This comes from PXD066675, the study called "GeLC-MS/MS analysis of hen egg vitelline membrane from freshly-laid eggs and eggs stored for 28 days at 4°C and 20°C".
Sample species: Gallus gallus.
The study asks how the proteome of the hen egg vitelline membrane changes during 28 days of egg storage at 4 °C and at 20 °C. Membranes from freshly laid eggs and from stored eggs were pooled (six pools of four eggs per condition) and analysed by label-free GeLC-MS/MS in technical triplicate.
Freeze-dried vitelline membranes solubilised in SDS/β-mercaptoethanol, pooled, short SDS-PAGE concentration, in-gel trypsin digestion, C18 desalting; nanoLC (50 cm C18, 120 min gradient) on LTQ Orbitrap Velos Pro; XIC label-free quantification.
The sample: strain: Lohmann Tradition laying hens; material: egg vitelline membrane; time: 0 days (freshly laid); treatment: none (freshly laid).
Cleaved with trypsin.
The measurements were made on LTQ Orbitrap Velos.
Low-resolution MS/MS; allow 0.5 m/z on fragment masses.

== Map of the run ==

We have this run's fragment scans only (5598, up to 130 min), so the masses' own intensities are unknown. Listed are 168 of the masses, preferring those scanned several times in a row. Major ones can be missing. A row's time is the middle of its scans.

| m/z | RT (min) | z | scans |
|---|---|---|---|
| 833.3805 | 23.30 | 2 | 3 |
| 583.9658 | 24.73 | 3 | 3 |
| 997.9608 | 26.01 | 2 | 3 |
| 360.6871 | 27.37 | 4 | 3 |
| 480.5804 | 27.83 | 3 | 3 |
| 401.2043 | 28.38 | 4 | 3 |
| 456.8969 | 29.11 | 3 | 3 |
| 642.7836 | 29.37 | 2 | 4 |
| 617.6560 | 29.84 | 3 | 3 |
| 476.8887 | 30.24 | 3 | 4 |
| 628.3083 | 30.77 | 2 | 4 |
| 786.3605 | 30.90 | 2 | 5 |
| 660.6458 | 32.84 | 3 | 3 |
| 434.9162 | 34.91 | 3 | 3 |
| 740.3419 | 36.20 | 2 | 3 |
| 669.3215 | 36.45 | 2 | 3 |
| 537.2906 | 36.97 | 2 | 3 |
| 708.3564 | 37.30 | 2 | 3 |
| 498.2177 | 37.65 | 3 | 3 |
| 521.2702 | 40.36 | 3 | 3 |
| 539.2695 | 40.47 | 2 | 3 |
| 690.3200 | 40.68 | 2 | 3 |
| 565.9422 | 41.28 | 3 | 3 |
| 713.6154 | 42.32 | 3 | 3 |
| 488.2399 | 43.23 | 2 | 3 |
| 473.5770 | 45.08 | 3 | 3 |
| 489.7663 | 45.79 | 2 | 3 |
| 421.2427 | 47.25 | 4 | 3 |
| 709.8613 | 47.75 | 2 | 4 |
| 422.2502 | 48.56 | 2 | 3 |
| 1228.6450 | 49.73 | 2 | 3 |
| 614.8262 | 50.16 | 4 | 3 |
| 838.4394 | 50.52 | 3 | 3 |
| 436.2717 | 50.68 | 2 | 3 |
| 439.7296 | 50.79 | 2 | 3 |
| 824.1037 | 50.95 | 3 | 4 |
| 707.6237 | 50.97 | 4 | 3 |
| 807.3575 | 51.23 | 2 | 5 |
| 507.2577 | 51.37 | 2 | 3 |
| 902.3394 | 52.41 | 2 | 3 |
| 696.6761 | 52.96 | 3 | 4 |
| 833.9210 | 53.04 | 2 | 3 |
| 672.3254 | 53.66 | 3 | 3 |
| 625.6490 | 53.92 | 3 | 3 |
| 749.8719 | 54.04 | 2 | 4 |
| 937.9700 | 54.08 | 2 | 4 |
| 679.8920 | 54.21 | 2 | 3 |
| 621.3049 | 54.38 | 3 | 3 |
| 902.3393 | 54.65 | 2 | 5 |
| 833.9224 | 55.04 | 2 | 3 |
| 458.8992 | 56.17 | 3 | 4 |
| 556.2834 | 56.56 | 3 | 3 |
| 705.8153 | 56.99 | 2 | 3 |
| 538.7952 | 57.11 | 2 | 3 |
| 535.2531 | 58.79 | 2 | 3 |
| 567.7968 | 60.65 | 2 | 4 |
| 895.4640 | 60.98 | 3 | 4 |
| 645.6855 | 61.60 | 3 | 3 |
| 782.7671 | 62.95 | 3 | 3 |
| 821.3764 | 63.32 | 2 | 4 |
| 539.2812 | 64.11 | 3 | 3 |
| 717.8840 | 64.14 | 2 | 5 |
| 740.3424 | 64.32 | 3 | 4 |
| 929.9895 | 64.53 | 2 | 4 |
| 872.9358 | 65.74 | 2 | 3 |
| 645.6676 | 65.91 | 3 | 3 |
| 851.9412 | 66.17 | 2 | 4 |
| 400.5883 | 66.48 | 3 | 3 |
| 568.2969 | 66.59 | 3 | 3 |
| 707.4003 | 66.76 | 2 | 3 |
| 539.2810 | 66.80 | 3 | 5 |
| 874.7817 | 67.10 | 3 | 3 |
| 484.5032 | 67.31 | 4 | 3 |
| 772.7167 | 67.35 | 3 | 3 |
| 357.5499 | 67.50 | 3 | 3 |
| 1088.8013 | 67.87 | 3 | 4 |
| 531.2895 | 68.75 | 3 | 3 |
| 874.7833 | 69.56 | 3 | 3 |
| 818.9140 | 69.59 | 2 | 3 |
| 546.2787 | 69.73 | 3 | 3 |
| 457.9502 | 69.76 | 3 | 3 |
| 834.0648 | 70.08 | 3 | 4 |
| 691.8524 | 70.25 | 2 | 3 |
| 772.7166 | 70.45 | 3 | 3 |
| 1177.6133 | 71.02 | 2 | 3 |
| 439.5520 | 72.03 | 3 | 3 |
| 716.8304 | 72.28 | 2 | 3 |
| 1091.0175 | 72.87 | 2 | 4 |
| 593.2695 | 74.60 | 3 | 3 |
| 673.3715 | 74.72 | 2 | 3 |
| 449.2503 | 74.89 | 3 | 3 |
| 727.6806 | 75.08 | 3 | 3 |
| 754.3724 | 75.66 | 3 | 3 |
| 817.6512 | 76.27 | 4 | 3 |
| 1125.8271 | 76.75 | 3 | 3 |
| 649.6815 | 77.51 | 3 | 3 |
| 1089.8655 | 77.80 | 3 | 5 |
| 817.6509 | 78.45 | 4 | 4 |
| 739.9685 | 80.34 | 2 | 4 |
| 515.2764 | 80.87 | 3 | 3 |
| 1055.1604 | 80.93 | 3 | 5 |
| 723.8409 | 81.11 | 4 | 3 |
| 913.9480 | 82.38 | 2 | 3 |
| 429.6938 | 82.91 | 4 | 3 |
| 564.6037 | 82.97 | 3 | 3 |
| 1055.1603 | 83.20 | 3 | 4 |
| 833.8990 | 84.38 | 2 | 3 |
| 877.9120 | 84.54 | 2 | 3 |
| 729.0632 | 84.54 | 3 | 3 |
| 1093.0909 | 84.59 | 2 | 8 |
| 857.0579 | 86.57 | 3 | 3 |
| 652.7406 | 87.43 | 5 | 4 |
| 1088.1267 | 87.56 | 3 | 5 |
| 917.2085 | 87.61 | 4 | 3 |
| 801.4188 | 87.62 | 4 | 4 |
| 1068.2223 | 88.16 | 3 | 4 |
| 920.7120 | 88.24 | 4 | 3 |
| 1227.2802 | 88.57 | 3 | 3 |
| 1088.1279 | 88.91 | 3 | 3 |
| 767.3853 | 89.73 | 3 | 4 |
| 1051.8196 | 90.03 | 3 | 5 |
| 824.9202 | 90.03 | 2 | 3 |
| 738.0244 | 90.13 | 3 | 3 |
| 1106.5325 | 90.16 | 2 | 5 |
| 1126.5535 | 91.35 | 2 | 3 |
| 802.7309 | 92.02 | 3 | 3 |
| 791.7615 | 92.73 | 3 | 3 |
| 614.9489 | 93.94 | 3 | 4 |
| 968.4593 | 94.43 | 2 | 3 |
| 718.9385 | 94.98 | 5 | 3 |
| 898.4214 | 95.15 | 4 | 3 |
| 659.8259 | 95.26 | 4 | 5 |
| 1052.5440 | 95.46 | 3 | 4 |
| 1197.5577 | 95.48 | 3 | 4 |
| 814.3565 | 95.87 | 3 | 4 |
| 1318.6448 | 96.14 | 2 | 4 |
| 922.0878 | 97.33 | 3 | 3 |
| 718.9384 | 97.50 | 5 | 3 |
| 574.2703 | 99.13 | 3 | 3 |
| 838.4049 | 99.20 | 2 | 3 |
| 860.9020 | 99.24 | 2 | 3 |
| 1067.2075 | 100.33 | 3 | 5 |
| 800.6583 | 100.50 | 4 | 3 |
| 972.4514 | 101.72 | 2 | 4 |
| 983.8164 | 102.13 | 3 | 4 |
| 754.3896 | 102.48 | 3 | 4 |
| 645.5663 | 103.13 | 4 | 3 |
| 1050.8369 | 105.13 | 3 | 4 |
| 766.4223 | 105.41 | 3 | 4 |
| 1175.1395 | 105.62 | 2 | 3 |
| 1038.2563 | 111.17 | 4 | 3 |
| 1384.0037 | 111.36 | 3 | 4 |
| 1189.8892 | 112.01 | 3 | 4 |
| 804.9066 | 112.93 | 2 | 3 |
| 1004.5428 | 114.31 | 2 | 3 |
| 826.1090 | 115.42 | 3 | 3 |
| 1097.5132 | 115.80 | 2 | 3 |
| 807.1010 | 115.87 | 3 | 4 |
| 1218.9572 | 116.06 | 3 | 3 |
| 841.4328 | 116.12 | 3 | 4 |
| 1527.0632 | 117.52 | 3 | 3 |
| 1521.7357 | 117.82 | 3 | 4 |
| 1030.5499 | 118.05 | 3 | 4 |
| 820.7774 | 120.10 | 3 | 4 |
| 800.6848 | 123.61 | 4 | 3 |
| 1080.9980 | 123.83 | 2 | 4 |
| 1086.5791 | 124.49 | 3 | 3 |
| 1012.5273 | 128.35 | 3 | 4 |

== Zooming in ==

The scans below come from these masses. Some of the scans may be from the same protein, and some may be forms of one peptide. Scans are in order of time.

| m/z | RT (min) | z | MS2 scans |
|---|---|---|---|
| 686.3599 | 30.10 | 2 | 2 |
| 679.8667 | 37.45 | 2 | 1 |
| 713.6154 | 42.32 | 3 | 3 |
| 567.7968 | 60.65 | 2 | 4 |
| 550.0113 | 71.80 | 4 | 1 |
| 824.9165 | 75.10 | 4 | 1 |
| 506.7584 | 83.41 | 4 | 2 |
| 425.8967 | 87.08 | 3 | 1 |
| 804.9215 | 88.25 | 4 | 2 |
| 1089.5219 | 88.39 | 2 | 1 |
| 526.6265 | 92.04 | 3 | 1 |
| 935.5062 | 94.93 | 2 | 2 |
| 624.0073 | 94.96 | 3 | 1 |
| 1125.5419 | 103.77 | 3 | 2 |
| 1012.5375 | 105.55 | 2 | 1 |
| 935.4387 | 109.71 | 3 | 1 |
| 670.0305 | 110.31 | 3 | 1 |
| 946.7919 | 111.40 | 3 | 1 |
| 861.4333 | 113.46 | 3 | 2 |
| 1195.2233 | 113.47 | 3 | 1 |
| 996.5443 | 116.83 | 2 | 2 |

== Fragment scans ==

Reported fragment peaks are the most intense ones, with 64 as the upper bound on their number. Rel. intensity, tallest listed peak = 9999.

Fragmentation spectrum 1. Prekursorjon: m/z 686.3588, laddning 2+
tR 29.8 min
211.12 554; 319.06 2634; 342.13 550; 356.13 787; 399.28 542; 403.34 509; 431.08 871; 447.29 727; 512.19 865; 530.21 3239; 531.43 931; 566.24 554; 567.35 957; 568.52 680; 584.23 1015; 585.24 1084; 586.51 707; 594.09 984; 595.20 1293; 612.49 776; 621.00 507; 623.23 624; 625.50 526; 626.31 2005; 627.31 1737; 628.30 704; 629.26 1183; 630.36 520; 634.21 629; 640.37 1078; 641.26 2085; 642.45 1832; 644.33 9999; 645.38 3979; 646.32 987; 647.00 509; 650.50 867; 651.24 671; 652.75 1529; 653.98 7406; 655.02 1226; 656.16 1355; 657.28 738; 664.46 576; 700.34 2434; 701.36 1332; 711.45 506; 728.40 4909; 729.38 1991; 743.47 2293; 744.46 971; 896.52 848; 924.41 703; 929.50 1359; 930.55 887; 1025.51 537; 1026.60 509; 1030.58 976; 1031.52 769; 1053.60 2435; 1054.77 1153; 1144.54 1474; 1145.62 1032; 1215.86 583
Peaks accounted for: 319.06 -> y3; 644.33 -> y6; 743.47 -> y7; 929.50 -> y8; 1030.58 -> y9; 1144.54 -> y10; 342.13 -> b3; 629.26 -> b5; 728.40 -> b6; 924.41 -> b8; 1053.60 -> b9; 530.21 -> y5-NH3; 626.31 -> y6-H2O; 211.12 -> b2-NH3; 711.45 -> b6-NH3; 896.52 -> a8; 1025.51 -> a9; 630.36 -> b5 isotope; 645.38 -> y6 isotope; 729.38 -> b6 isotope; 744.46 -> y7 isotope; 930.55 -> y8 isotope; 1031.52 -> y9 isotope; 1054.77 -> b9 isotope; 1145.62 -> y10 isotope
Proposed sequence: ARNTWVPVEGSR
Confidence: confident
Protein: Zona pellucida sperm-binding protein 3 (ZP3, P79762)

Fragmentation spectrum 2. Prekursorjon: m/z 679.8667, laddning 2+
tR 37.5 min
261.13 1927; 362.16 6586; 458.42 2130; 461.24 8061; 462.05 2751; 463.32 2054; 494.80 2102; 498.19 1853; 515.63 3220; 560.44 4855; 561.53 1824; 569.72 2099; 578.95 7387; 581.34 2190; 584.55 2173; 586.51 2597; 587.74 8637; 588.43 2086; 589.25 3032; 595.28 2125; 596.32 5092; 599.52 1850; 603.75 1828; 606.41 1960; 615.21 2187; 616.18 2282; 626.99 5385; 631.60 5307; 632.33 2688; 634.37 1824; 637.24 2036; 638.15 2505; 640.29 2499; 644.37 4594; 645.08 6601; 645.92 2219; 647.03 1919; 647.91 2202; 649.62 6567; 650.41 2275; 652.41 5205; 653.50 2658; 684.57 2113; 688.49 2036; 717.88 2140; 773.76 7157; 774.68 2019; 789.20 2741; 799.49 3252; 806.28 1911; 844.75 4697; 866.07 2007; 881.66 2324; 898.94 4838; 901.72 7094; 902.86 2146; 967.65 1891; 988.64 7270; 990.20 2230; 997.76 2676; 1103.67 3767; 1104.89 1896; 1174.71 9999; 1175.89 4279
Peaks accounted for: 261.13 -> y3; 362.16 -> y4; 461.24 -> y5; 560.44 -> y6; 773.76 -> y8; 844.75 -> y9; 901.72 -> y10; 988.64 -> y11; 494.80 -> y11^2+; 1103.67 -> y12; 1174.71 -> y13; 644.37 -> y14^2+; 458.42 -> b5; 586.51 -> b7; 799.49 -> b9; 997.76 -> b11; 881.66 -> b10-NH3; 462.05 -> y5 isotope; 561.53 -> y6 isotope; 774.68 -> y8 isotope; 902.86 -> y10 isotope; 1175.89 -> y13 isotope
Proposed sequence: AIADSGANVVVTGGK
Confidence: confident
Protein: T-complex protein 1 subunit theta (CCT8, Q6EE31)

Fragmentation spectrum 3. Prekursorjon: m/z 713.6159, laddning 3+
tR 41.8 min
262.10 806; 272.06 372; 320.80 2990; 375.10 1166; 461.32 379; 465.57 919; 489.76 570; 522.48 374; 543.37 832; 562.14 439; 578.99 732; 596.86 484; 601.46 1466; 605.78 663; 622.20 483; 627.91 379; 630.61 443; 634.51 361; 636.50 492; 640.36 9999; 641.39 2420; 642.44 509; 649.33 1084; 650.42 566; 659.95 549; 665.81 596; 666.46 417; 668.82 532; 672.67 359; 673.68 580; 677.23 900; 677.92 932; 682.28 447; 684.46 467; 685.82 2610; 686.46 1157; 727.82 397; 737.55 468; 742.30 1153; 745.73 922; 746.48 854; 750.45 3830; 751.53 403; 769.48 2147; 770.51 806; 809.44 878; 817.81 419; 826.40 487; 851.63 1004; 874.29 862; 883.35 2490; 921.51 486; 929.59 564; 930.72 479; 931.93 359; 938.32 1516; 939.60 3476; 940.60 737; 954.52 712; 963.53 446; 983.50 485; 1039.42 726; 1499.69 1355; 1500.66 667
Peaks accounted for: 262.10 -> y2; 543.37 -> y5; 640.36 -> y6; 320.80 -> y6^2+; 769.48 -> y7; 929.59 -> y8; 465.57 -> y8^2+; 522.48 -> y9^2+; 601.46 -> y11^2+; 665.81 -> y12^2+; 745.73 -> y13^2+; 649.33 -> b5; 809.44 -> b6; 938.32 -> b7; 1039.42 -> b8; 605.78 -> b10^2+; 685.82 -> b11^2+; 1499.69 -> b12; 750.45 -> b12^2+; 939.60 -> b16^2+; 596.86 -> b10-H2O^2+; 375.10 -> b3 or y3; 641.39 -> y6 isotope; 650.42 -> b5 isotope; 770.51 -> y7 isotope; 1500.66 -> b12 isotope
Proposed sequence: DVC[+57.0215]NC[+57.0215]C[+57.0215]ETGNC[+57.0215]EPPALSR
Confidence: confident
Protein: Zona pellucida sperm-binding protein 3 (ZP3, P79762)

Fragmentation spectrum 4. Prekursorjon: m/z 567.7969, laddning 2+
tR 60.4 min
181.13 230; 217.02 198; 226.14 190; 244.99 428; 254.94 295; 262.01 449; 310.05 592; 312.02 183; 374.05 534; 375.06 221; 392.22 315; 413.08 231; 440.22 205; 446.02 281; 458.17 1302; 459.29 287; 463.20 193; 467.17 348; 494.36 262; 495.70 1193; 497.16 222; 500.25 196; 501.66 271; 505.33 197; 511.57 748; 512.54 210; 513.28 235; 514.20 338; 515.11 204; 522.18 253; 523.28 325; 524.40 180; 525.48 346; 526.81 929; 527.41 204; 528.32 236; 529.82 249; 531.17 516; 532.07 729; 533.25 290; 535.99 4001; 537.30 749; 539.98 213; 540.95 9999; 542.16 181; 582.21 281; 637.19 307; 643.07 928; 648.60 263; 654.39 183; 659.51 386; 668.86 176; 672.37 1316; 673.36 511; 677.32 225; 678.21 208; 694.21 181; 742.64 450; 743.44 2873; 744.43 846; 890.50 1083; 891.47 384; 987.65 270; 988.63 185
Peaks accounted for: 262.01 -> y2; 458.17 -> y4; 672.37 -> y6; 743.44 -> y7; 890.50 -> y8; 392.22 -> b3; 463.20 -> b4; 677.32 -> b6; 440.22 -> y4-H2O; 374.05 -> b3-H2O; 459.29 -> y4 isotope; 673.36 -> y6 isotope; 744.43 -> y7 isotope; 891.47 -> y8 isotope
Proposed sequence: M[+15.9949]PFALTPVDK
Confidence: confident
Protein: Uromodulin (UMOD, A0A8V0ZX78)

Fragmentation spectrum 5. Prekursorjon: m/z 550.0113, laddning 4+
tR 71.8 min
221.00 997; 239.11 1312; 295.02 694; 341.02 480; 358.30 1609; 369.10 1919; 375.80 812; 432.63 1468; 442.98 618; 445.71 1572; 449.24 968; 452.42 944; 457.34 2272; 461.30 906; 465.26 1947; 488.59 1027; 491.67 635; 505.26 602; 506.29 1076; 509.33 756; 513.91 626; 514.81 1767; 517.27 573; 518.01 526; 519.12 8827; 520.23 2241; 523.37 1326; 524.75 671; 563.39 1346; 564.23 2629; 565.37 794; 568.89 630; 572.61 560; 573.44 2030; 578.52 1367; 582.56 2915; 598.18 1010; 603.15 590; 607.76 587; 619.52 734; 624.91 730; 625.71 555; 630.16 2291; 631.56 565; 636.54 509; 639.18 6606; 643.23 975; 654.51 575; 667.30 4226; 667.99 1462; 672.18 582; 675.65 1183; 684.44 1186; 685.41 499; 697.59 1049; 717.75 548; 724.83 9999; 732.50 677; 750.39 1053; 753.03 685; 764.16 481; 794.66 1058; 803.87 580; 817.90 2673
Peaks accounted for: none made
Proposed sequence: unknown

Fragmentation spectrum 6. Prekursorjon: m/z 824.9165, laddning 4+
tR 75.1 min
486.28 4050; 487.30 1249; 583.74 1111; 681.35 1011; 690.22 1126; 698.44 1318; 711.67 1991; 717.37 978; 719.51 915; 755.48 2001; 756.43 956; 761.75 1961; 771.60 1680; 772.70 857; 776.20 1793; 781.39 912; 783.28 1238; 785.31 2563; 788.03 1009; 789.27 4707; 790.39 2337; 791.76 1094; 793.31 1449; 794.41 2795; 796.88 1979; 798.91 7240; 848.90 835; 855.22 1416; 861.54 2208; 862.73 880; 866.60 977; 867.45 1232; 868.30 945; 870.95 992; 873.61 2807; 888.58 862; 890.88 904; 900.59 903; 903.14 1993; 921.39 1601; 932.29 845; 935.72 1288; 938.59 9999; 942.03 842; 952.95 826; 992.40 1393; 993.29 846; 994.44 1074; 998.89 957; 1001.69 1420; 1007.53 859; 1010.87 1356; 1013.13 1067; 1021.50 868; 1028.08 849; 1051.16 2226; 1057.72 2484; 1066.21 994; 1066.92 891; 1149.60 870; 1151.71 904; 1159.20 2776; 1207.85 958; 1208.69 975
Peaks accounted for: 486.28 -> y4; 698.44 -> y6; 755.48 -> y7; 1010.87 -> y18^2+; 888.58 -> b8; 1001.69 -> b9; 690.22 -> b12^2+; 1066.21 -> b18^2+; 1207.85 -> b21^2+; 756.43 -> y7 isotope
Proposed sequence: FAGDNRNLIYITC[+57.0215]HLK[+14.0157]VTPADQGPDPQNK
Confidence: likely
Protein: Zona pellucida sperm-binding protein 3 (ZP3, P79762), if the peptide is right

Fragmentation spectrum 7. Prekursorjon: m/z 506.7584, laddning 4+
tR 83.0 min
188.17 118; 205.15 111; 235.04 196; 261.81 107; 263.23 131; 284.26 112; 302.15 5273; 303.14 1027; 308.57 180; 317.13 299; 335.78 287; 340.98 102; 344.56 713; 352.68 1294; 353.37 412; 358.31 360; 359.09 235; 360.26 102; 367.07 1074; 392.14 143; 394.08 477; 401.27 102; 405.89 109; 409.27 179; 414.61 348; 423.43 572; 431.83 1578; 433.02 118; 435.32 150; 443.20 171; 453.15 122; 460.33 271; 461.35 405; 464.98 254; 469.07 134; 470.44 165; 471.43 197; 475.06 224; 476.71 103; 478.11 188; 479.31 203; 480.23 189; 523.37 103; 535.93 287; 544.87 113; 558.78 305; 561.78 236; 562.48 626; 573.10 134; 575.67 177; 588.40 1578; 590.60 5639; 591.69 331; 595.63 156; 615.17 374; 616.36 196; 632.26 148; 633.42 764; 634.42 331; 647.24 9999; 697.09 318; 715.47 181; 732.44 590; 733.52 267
Peaks accounted for: 561.78 -> y9^2+; 590.60 -> y10^2+; 647.24 -> y11^2+; 588.40 -> y15^3+; 633.42 -> b5; 367.07 -> b6^2+ or y6^2+; 431.83 -> y11^3+ or y7^2+; 634.42 -> b5 isotope
Proposed sequence: DFKNQVLGM[+15.9949]LETAEKER
Confidence: confident
Protein: Olfactomedin-like protein 3 (OLFML3, Q25C36)

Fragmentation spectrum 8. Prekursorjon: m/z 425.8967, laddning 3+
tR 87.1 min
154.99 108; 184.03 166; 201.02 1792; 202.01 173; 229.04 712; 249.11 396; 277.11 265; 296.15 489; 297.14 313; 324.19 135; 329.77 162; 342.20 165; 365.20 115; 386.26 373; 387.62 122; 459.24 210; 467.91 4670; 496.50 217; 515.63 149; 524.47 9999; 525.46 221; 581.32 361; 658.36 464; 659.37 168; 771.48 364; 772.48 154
Peaks accounted for: 658.36 -> y5; 771.48 -> y6; 386.26 -> y6^2+; 467.91 -> y7^2+; 524.47 -> y8^2+; 581.32 -> y9^2+; 229.04 -> b2; 201.02 -> a2; 659.37 -> y5 isotope; 772.48 -> y6 isotope
Proposed sequence: N[+0.9840]LIYITC[+57.0215]HLK
Confidence: probable
Protein: Zona pellucida sperm-binding protein 3 (ZP3, P79762)

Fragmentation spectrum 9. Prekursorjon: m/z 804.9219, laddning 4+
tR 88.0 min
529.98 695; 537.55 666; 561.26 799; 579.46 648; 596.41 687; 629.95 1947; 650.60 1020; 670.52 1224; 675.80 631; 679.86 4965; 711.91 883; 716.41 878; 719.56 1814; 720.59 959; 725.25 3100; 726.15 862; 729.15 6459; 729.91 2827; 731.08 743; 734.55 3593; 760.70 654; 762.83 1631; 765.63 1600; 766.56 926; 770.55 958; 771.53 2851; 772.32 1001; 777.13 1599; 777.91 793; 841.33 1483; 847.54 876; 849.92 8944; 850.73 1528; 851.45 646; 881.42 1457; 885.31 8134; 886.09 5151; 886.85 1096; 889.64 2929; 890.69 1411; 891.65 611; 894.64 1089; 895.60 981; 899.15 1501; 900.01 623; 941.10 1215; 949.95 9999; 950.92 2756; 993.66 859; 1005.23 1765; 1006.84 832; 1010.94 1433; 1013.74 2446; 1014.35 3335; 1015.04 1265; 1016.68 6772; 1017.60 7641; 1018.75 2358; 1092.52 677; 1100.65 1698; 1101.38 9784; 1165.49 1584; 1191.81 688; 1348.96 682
Peaks accounted for: 537.55 -> y5; 650.60 -> y6; 765.63 -> y7; 529.98 -> y9^2+; 579.46 -> y10^2+; 629.95 -> y11^2+; 729.15 -> y13^2+; 849.92 -> y15^2+; 885.31 -> y16^2+; 949.95 -> y17^2+; 1013.74 -> y18^2+; 1100.65 -> y19^2+; 777.13 -> y20^3+; 899.15 -> y24^3+; 1016.68 -> y28^3+; 719.56 -> b8; 889.64 -> b10; 1017.60 -> b11; 1191.81 -> b12; 596.41 -> b12^2+; 725.25 -> b14^2+; 760.70 -> b15^2+; 881.42 -> b17^2+; 720.59 -> b8 isotope; 766.56 -> y7 isotope; 890.69 -> b10 isotope; 1018.75 -> b11 isotope
Proposed sequence: AVAGSHPVAVQC[+71.0371]QEAQLVVTVHRDLFGTGR
Confidence: probable
Protein: Zona pellucida sperm-binding protein 3 (ZP3, P79762)

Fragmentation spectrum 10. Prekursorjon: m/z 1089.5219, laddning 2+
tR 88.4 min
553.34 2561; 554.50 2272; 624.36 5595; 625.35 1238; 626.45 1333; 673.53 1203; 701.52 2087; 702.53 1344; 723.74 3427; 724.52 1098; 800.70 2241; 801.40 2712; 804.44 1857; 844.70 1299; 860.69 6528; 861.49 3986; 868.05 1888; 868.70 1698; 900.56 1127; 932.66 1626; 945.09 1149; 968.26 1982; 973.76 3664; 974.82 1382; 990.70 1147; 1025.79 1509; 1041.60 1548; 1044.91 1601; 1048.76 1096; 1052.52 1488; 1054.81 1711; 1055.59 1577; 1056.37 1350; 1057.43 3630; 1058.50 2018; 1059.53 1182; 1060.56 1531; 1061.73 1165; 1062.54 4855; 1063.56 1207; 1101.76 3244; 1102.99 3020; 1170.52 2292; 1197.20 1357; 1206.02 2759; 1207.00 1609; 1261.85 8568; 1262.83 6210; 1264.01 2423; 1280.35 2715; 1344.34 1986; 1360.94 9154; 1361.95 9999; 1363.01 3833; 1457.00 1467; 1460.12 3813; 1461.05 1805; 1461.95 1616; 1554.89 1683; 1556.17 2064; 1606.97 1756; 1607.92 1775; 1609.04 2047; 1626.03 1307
Peaks accounted for: 553.34 -> y4; 624.36 -> y5; 723.74 -> y6; 860.69 -> y7; 973.76 -> y8; 1044.91 -> y9; 1101.76 -> y10; 1261.85 -> y11; 1360.94 -> y12; 1460.12 -> y13; 1606.97 -> y14; 932.66 -> y17^2+; 968.26 -> y18^2+; 1554.89 -> b15; 1626.03 -> b16; 701.52 -> b7-H2O; 800.70 -> b8-H2O; 900.56 -> b9-NH3; 1609.04 -> b16-NH3; 625.35 -> y5 isotope; 974.82 -> y8 isotope; 1262.83 -> y11 isotope; 1461.05 -> y13 isotope
Proposed sequence: ENAEGAFVVC[+57.0215]GALHVAYNTR
Confidence: confident
Protein: Olfactomedin-like protein 3 (OLFML3, Q25C36)

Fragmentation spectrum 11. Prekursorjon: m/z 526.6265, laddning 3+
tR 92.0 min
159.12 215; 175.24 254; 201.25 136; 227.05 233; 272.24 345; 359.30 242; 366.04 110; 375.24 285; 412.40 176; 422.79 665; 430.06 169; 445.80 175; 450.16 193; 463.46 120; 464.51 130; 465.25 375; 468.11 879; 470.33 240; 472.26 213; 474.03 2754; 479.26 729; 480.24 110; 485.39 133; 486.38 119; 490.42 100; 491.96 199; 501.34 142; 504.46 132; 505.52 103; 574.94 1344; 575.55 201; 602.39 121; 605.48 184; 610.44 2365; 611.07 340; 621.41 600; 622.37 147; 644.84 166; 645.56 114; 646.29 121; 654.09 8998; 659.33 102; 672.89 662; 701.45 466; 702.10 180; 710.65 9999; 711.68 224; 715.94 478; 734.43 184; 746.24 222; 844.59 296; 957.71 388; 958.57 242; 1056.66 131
Peaks accounted for: 175.24 -> y1; 375.24 -> y3; 621.41 -> y5; 574.94 -> y9^2+; 610.44 -> y10^2+; 654.09 -> y11^2+; 710.65 -> y12^2+; 474.03 -> y12^3+; 746.24 -> y13^2+; 159.12 -> b2; 272.24 -> b3; 359.30 -> b4; 844.59 -> b8; 422.79 -> b8^2+; 957.71 -> b9; 479.26 -> b9^2+; 701.45 -> y12-H2O^2+; 468.11 -> y12-H2O^3+; 470.33 -> b9-H2O^2+; 622.37 -> y5 isotope; 958.57 -> b9 isotope
Proposed sequence: SALSAEERLVFSLR
Confidence: confident
Protein: Zona pellucida sperm-binding protein 3 (ZP3, P79762)

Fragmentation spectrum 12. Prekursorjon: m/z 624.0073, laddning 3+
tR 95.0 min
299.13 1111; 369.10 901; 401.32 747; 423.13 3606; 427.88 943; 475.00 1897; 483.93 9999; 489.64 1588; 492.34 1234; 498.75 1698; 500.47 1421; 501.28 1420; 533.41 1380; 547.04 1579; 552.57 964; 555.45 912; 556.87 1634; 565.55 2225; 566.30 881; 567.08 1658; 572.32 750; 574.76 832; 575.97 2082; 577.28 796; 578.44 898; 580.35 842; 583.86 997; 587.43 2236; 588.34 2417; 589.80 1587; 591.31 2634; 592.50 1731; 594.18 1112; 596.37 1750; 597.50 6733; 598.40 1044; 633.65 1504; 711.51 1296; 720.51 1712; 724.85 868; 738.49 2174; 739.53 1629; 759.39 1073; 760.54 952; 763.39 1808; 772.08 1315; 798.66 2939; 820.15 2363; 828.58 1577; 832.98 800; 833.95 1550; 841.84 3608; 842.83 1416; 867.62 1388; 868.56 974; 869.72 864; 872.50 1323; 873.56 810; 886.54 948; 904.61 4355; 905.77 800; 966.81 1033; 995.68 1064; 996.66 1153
Peaks accounted for: 401.32 -> y3; 500.47 -> y4; 597.50 -> y5; 711.51 -> y6; 798.66 -> y7; 966.81 -> y9; 483.93 -> y9^2+; 575.97 -> y11^2+; 633.65 -> y12^2+; 772.08 -> y14^2+; 828.58 -> y15^2+; 720.51 -> b6; 904.61 -> b8; 587.43 -> b5-H2O; 577.28 -> a5; 598.40 -> y5 isotope; 905.77 -> b8 isotope
Proposed sequence: TLINYDPSPASNPVIIR
Confidence: confident
Protein: Zona pellucida sperm-binding protein 3 (ZP3, P79762)

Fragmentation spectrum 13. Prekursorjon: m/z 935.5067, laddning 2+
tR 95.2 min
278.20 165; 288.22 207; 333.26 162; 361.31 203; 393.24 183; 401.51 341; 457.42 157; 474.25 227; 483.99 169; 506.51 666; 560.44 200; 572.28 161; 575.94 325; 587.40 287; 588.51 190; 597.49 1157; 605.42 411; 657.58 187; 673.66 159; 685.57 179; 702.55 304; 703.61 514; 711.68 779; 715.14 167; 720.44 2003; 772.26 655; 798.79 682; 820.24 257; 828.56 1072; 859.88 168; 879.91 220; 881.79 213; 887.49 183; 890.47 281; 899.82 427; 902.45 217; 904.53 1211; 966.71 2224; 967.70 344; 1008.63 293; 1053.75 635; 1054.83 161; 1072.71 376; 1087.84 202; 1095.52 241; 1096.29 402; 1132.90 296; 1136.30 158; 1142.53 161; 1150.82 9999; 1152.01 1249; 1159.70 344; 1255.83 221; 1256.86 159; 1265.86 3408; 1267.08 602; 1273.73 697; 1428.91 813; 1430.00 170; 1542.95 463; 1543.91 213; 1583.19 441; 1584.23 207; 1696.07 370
The same neutral mass as scan 12, in a different charge state and at about the same time. The peaks in common include scan 12's y3, y5, y6, y7, y9, y11^2+, y14^2+ and y15^2+.
Peaks accounted for: 288.22 -> y2; 401.51 -> y3; 597.49 -> y5; 711.68 -> y6; 798.79 -> y7; 966.71 -> y9; 1053.75 -> y10; 1150.82 -> y11; 575.94 -> y11^2+; 1265.86 -> y12; 1428.91 -> y13; 1542.95 -> y14; 772.26 -> y14^2+; 828.56 -> y15^2+; 605.42 -> b5; 720.44 -> b6; 904.53 -> b8; 1072.71 -> b10; 1159.70 -> b11; 1273.73 -> b12; 1696.07 -> b16; 1132.90 -> y11-H2O; 587.40 -> b5-H2O; 702.55 -> b6-H2O; 703.61 -> b6-NH3; 1255.83 -> b12-H2O; 967.70 -> y9 isotope; 1054.83 -> y10 isotope; 1152.01 -> y11 isotope; 1430.00 -> y13 isotope; 1543.91 -> y14 isotope
Proposed sequence: TLINYDPSPASNPVIIR
Confidence: confident
Protein: Zona pellucida sperm-binding protein 3 (ZP3, P79762)

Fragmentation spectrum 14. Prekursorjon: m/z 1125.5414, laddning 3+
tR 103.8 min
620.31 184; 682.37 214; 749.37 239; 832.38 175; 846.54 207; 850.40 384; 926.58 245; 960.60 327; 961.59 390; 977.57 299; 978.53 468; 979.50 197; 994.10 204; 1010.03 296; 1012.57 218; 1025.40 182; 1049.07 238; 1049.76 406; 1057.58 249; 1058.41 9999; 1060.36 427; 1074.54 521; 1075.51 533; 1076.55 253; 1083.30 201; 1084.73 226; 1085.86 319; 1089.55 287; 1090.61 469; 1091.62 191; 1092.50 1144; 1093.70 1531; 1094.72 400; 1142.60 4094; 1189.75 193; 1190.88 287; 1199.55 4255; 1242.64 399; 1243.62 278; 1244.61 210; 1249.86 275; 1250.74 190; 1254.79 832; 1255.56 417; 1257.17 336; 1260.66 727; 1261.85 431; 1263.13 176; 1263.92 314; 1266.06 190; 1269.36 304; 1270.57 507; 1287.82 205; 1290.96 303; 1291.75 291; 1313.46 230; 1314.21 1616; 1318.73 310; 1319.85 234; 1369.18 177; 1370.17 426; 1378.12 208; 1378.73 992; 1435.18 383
Peaks accounted for: 846.54 -> y8; 977.57 -> y9; 1090.61 -> y10; 1318.73 -> y12; 1058.41 -> y19^2+; 620.31 -> b5; 749.37 -> b6; 850.40 -> b7; 978.53 -> b8; 1092.50 -> b9; 1260.66 -> b11; 1254.79 -> y23-NH3^2+; 1074.54 -> b9-H2O; 1075.51 -> b9-NH3; 1242.64 -> b11-H2O; 1093.70 -> y20^2+ or b19^2+; 1199.55 -> b21^2+ or y22^2+; 979.50 -> b8 isotope; 1076.55 -> b9-NH3 isotope; 1091.62 -> y10 isotope; 1261.85 -> b11 isotope; 1319.85 -> y12 isotope
Proposed sequence: EVDYLETQNPAPPC[+57.0215]VEVDEVLMEKQAATAK
Confidence: probable
Protein: Olfactomedin-like protein 3 (OLFML3, Q25C36)

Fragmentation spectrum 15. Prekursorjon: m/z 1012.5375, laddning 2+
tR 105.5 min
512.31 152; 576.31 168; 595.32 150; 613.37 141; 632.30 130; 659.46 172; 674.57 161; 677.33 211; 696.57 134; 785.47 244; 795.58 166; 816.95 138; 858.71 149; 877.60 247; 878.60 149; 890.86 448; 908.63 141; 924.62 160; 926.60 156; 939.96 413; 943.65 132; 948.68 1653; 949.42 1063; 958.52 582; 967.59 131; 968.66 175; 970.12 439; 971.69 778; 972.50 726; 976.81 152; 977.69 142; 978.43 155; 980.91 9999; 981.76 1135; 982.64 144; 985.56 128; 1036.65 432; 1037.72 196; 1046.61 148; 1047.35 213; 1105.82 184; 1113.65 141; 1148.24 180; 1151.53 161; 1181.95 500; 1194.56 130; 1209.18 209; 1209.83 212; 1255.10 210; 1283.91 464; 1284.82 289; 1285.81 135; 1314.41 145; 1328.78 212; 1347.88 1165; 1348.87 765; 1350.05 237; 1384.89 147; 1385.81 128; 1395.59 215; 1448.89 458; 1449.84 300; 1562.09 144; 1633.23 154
Peaks accounted for: 1036.65 -> y8; 1347.88 -> y11; 1448.89 -> y12; 677.33 -> b6; 1328.78 -> b12; 1037.72 -> y8 isotope; 1348.87 -> y11 isotope; 1449.84 -> y12 isotope
Proposed sequence: M[+15.9949]PFALTPVDKLVQFM[+15.9949]VR
Confidence: probable
Protein: Uromodulin (UMOD, A0A8V0ZX78)

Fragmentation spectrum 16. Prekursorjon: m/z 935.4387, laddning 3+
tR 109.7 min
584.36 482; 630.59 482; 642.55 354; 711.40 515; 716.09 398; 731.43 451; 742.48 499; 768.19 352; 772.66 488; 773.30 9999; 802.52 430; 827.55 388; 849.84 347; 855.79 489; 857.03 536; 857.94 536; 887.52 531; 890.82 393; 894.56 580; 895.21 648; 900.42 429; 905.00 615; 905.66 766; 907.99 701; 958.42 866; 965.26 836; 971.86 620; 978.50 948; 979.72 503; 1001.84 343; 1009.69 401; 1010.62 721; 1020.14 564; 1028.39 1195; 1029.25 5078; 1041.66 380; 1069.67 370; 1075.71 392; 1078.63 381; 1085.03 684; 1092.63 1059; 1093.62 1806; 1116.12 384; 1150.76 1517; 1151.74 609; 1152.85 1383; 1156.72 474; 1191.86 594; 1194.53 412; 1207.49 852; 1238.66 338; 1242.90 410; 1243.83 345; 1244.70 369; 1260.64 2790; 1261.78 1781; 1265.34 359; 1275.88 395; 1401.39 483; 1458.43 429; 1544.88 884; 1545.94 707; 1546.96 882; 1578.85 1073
Compared with scan 14, this peptide measures about 570.31 Da lighter. The peaks in common include that scan's b8, b9 and b11. Shifted by that mass, divided by the ion's charge: that scan's y19^2+ to 773.30 (y13^2+ here).
Peaks accounted for: 1544.88 -> y13; 773.30 -> y13^2+; 857.03 -> y15^2+; 1028.39 -> y18^2+; 978.50 -> b8; 1092.63 -> b9; 1260.64 -> b11; 1029.25 -> b18^2+; 1265.34 -> b22^2+; 1261.78 -> b11 isotope; 1545.94 -> y13 isotope
Proposed sequence: EVDYLETQNPAPPC[+57.0215]VEVDEVLMEK
Confidence: possible
Protein: Olfactomedin-like protein 3 (OLFML3, Q25C36), if the peptide is right

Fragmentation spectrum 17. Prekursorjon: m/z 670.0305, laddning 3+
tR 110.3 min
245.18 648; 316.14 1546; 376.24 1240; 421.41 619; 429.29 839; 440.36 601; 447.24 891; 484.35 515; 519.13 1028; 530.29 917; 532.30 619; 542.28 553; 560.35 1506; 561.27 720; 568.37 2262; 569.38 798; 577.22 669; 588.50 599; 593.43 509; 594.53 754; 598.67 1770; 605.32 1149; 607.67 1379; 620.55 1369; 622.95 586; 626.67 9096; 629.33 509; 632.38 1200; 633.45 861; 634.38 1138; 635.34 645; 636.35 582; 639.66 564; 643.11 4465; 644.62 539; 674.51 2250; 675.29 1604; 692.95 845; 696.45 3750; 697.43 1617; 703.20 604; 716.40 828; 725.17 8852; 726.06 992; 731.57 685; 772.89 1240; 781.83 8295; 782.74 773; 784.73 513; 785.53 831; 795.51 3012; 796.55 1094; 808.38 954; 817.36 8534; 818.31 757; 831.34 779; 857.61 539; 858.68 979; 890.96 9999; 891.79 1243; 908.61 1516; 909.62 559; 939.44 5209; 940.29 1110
Peaks accounted for: 421.41 -> y3; 568.37 -> y4; 696.45 -> y5; 795.51 -> y6; 908.61 -> y7; 519.13 -> y8^2+; 674.51 -> y11^2+; 725.17 -> y12^2+; 781.83 -> y13^2+; 817.36 -> y14^2+; 890.96 -> y15^2+; 939.44 -> y16^2+; 376.24 -> b3; 447.24 -> b4; 560.35 -> b5; 857.61 -> b8; 607.67 -> b11^2+; 785.53 -> b14-H2O^2+; 429.29 -> b4-H2O or b8^2+; 561.27 -> b5 isotope; 569.38 -> y4 isotope; 697.43 -> y5 isotope; 796.55 -> y6 isotope; 909.62 -> y7 isotope
Proposed sequence: MPFALTPVDKLVQFM[+15.9949]VR
Confidence: confident
Protein: Uromodulin (UMOD, A0A8V0ZX78)

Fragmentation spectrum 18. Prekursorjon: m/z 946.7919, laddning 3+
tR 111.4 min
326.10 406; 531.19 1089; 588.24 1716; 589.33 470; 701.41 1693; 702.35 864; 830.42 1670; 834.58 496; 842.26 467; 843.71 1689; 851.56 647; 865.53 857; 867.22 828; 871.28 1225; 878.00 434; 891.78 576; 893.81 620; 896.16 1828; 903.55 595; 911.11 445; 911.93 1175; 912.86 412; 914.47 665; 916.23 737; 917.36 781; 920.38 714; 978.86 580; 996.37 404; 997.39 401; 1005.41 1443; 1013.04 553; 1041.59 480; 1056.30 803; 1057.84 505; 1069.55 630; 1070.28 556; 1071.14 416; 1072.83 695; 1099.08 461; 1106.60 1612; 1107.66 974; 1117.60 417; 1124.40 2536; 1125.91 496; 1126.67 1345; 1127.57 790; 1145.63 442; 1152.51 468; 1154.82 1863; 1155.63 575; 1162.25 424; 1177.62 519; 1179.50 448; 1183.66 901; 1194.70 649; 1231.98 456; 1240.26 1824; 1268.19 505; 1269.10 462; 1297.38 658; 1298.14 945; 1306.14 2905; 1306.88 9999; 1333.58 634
Peaks accounted for: 531.19 -> y5; 588.24 -> y6; 701.41 -> y7; 830.42 -> y8; 1106.60 -> y10; 1177.62 -> y11; 1306.14 -> y23^2+; 871.28 -> y23^3+; 867.22 -> b15^2+; 1069.55 -> b18^2+; 1154.82 -> b20^2+; 1268.19 -> b23^2+; 1005.41 -> b17^2+ or y18-H2O^2+; 702.35 -> y7 isotope; 1107.66 -> y10 isotope
Proposed sequence: VQPLDEEMKDSFQNAYLELGGLGER
Confidence: probable
Protein: Sodium/potassium-transporting ATPase subunit alpha (ATP1A1, A0A8V1A740)

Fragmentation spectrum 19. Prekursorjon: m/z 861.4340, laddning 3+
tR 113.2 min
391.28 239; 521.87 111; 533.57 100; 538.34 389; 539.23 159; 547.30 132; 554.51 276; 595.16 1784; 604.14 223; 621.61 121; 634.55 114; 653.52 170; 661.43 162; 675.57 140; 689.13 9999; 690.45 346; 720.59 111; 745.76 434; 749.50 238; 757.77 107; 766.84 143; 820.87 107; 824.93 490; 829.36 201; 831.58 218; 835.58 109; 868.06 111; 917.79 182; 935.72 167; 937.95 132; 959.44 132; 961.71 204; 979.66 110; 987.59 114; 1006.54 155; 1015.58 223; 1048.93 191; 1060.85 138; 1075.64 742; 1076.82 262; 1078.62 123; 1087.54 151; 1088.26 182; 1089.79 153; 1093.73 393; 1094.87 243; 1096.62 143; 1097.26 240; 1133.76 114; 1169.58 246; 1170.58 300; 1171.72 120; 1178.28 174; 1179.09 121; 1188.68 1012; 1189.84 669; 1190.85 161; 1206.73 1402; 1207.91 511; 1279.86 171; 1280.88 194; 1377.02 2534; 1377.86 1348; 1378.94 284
Peaks accounted for: 391.28 -> y3; 554.51 -> y4; 1377.02 -> y12; 689.13 -> y12^2+; 745.76 -> y13^2+; 824.93 -> y15^2+; 749.50 -> b6; 1093.73 -> b10; 1206.73 -> b11; 604.14 -> b11^2+; 831.58 -> b7-NH3; 1075.64 -> b10-H2O; 1188.68 -> b11-H2O; 595.16 -> b11-H2O^2+; 1076.82 -> b10-H2O isotope; 1094.87 -> b10 isotope; 1189.84 -> b11-H2O isotope; 1207.91 -> b11 isotope; 1377.86 -> y12 isotope
Proposed sequence: VQC[+57.0215]VFDVSGTLPPEEASLVYFPK
Confidence: confident
Protein: Olfactomedin-like protein 3 (OLFML3, Q25C36)

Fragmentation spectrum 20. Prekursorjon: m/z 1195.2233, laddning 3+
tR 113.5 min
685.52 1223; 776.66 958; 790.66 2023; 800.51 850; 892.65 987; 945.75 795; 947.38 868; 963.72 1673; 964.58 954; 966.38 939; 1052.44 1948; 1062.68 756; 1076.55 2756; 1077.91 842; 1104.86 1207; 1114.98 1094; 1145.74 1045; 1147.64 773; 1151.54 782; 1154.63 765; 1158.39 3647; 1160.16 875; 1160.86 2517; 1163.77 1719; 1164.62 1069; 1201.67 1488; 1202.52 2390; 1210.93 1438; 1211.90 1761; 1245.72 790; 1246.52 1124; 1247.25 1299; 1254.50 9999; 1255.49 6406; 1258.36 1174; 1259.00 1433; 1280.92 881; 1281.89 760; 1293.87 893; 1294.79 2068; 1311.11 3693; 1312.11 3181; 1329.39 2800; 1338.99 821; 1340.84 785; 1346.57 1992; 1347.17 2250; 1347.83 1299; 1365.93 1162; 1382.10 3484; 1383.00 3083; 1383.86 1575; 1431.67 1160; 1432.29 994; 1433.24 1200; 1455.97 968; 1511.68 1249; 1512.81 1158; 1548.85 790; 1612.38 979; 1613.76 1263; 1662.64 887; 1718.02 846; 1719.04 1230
Peaks accounted for: 776.66 -> y7; 1254.50 -> y23^2+; 1311.11 -> y24^2+; 1382.10 -> y26^2+; 1511.68 -> y28^2+; 1662.64 -> y31^2+; 892.65 -> b8; 963.72 -> b9; 1163.77 -> b11; 1160.16 -> b22^2+; 1433.24 -> b27^2+; 1245.72 -> y23-H2O^2+; 945.75 -> b9-H2O; 1145.74 -> b11-H2O; 1338.99 -> b25-H2O^2+; 1076.55 -> b10 or y19^2+; 1347.83 -> b25^2+ or a13; 964.58 -> b9 isotope; 1164.62 -> b11 isotope
Proposed sequence: LFVDSC[+57.0215]VAALSPDGDSSPH[+15.9949]YAIIDFNGC[+57.0215]LVDGR
Confidence: possible
Other contenders: LFVDSC[+57.0215]VAALSPDGDSSP[+15.9949]HYAIIDFNGC[+57.0215]LVDGR (unlikely); LFVDSC[+57.0215]VAALSP[+15.9949]DGDSSPHYAIIDFNGC[+57.0215]LVDGR (unlikely)
Positional isomers that this scan does not fully resolve.
Protein: Zona pellucida sperm-binding protein 3 (ZP3, P79762), if the peptide is right

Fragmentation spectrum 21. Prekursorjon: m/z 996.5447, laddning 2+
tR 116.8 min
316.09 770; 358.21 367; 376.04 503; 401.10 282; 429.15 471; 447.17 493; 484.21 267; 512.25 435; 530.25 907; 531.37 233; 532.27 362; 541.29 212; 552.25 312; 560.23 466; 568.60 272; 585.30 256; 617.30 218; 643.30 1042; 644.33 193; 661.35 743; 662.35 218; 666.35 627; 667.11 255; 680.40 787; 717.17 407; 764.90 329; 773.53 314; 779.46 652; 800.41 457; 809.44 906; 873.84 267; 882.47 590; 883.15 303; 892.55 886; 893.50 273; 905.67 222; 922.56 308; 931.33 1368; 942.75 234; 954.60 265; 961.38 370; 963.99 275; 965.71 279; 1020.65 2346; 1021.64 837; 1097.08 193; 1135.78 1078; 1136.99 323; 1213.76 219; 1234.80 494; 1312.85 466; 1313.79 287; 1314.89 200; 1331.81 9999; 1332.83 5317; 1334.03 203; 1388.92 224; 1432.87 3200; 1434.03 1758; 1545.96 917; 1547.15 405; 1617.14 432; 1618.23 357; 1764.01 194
Relative to scan 17, this peptide measures about 15.99 Da lighter. Shared peaks include that scan's b4 and b5. Moved by the same mass, divided by the ion's charge: scan 17's y4 to 552.25, y5 to 680.40, y6 to 779.46, y7 to 892.55, y11^2+ to 666.35.
Peaks accounted for: 552.25 -> y4; 680.40 -> y5; 779.46 -> y6; 892.55 -> y7; 1020.65 -> y8; 1135.78 -> y9; 568.60 -> y9^2+; 1234.80 -> y10; 1331.81 -> y11; 666.35 -> y11^2+; 1432.87 -> y12; 717.17 -> y12^2+; 1545.96 -> y13; 773.53 -> y13^2+; 809.44 -> y14^2+; 1764.01 -> y15; 882.47 -> y15^2+; 931.33 -> y16^2+; 447.17 -> b4; 560.23 -> b5; 661.35 -> b6; 1213.76 -> b11; 1312.85 -> b12; 358.21 -> b3-H2O; 429.15 -> b4-H2O; 643.30 -> b6-H2O; 954.60 -> b9-H2O; 532.27 -> a5; 893.50 -> y7 isotope; 1021.64 -> y8 isotope; 1332.83 -> y11 isotope; 1434.03 -> y12 isotope; 1547.15 -> y13 isotope
Proposed sequence: MPFALTPVDKLVQFMVR
Confidence: confident
Protein: Uromodulin (UMOD, A0A8V0ZX78)

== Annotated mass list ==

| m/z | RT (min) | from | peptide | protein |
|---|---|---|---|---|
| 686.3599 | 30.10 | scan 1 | ARNTWVPVEGSR | ZP3 |
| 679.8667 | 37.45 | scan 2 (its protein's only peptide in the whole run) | AIADSGANVVVTGGK | CCT8 (rests on one peptide) |
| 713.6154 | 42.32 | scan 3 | DVC[+57.0215]NC[+57.0215]C[+57.0215]ETGNC[+57.0215]EPPALSR | ZP3 |
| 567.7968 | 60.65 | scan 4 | M[+15.9949]PFALTPVDK | UMOD |
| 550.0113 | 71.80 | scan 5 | unknown | - |
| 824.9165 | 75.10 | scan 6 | FAGDNRNLIYITC[+57.0215]HLK[+14.0157]VTPADQGPDPQNK (uncertain) | ZP3, if the peptide is right |
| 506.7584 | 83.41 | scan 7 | DFKNQVLGM[+15.9949]LETAEKER | OLFML3 |
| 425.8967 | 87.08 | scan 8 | N[+0.9840]LIYITC[+57.0215]HLK | ZP3 |
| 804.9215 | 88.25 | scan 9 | AVAGSHPVAVQC[+71.0371]QEAQLVVTVHRDLFGTGR | ZP3 |
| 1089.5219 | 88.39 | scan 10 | ENAEGAFVVC[+57.0215]GALHVAYNTR | OLFML3 |
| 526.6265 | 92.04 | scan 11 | SALSAEERLVFSLR | ZP3 |
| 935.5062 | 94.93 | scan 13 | TLINYDPSPASNPVIIR | ZP3 |
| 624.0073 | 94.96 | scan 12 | TLINYDPSPASNPVIIR | ZP3 |
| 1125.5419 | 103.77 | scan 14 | EVDYLETQNPAPPC[+57.0215]VEVDEVLMEKQAATAK | OLFML3 |
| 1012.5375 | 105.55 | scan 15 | M[+15.9949]PFALTPVDKLVQFM[+15.9949]VR | UMOD |
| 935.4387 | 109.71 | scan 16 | EVDYLETQNPAPPC[+57.0215]VEVDEVLMEK (uncertain) | OLFML3, if the peptide is right |
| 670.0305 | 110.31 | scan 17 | MPFALTPVDKLVQFM[+15.9949]VR | UMOD |
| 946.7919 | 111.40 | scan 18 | VQPLDEEMKDSFQNAYLELGGLGER | ATP1A1 |
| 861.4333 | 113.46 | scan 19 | VQC[+57.0215]VFDVSGTLPPEEASLVYFPK | OLFML3 |
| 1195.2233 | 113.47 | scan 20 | LFVDSC[+57.0215]VAALSPDGDSSPH[+15.9949]YAIIDFNGC[+57.0215]LVDGR (only a guess) | ZP3, if the peptide is right |
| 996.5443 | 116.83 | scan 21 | MPFALTPVDKLVQFMVR | UMOD |

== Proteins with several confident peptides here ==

- Scans 1, 3, 8, 9, 11, 12 and 13: 6 peptides of Zona pellucida sperm-binding protein 3 (ZP3, P79762). These scans cover residues 47-76, 126-142, 174-187, 289-298 and 318-347 of its 437 residues. Scans 6 and 20 may belong here too.
- Scans 4, 15, 17 and 21: 2 peptides of Uromodulin (UMOD, A0A8V0ZX78). These scans cover residues 194-210 of its 419 residues.
- Scans 7, 10, 14 and 19: 4 peptides of Olfactomedin-like protein 3 (OLFML3, Q25C36). These scans cover residues 55-71, 91-120, 306-325 and 332-354 of its 392 residues. Scan 16 may belong here too.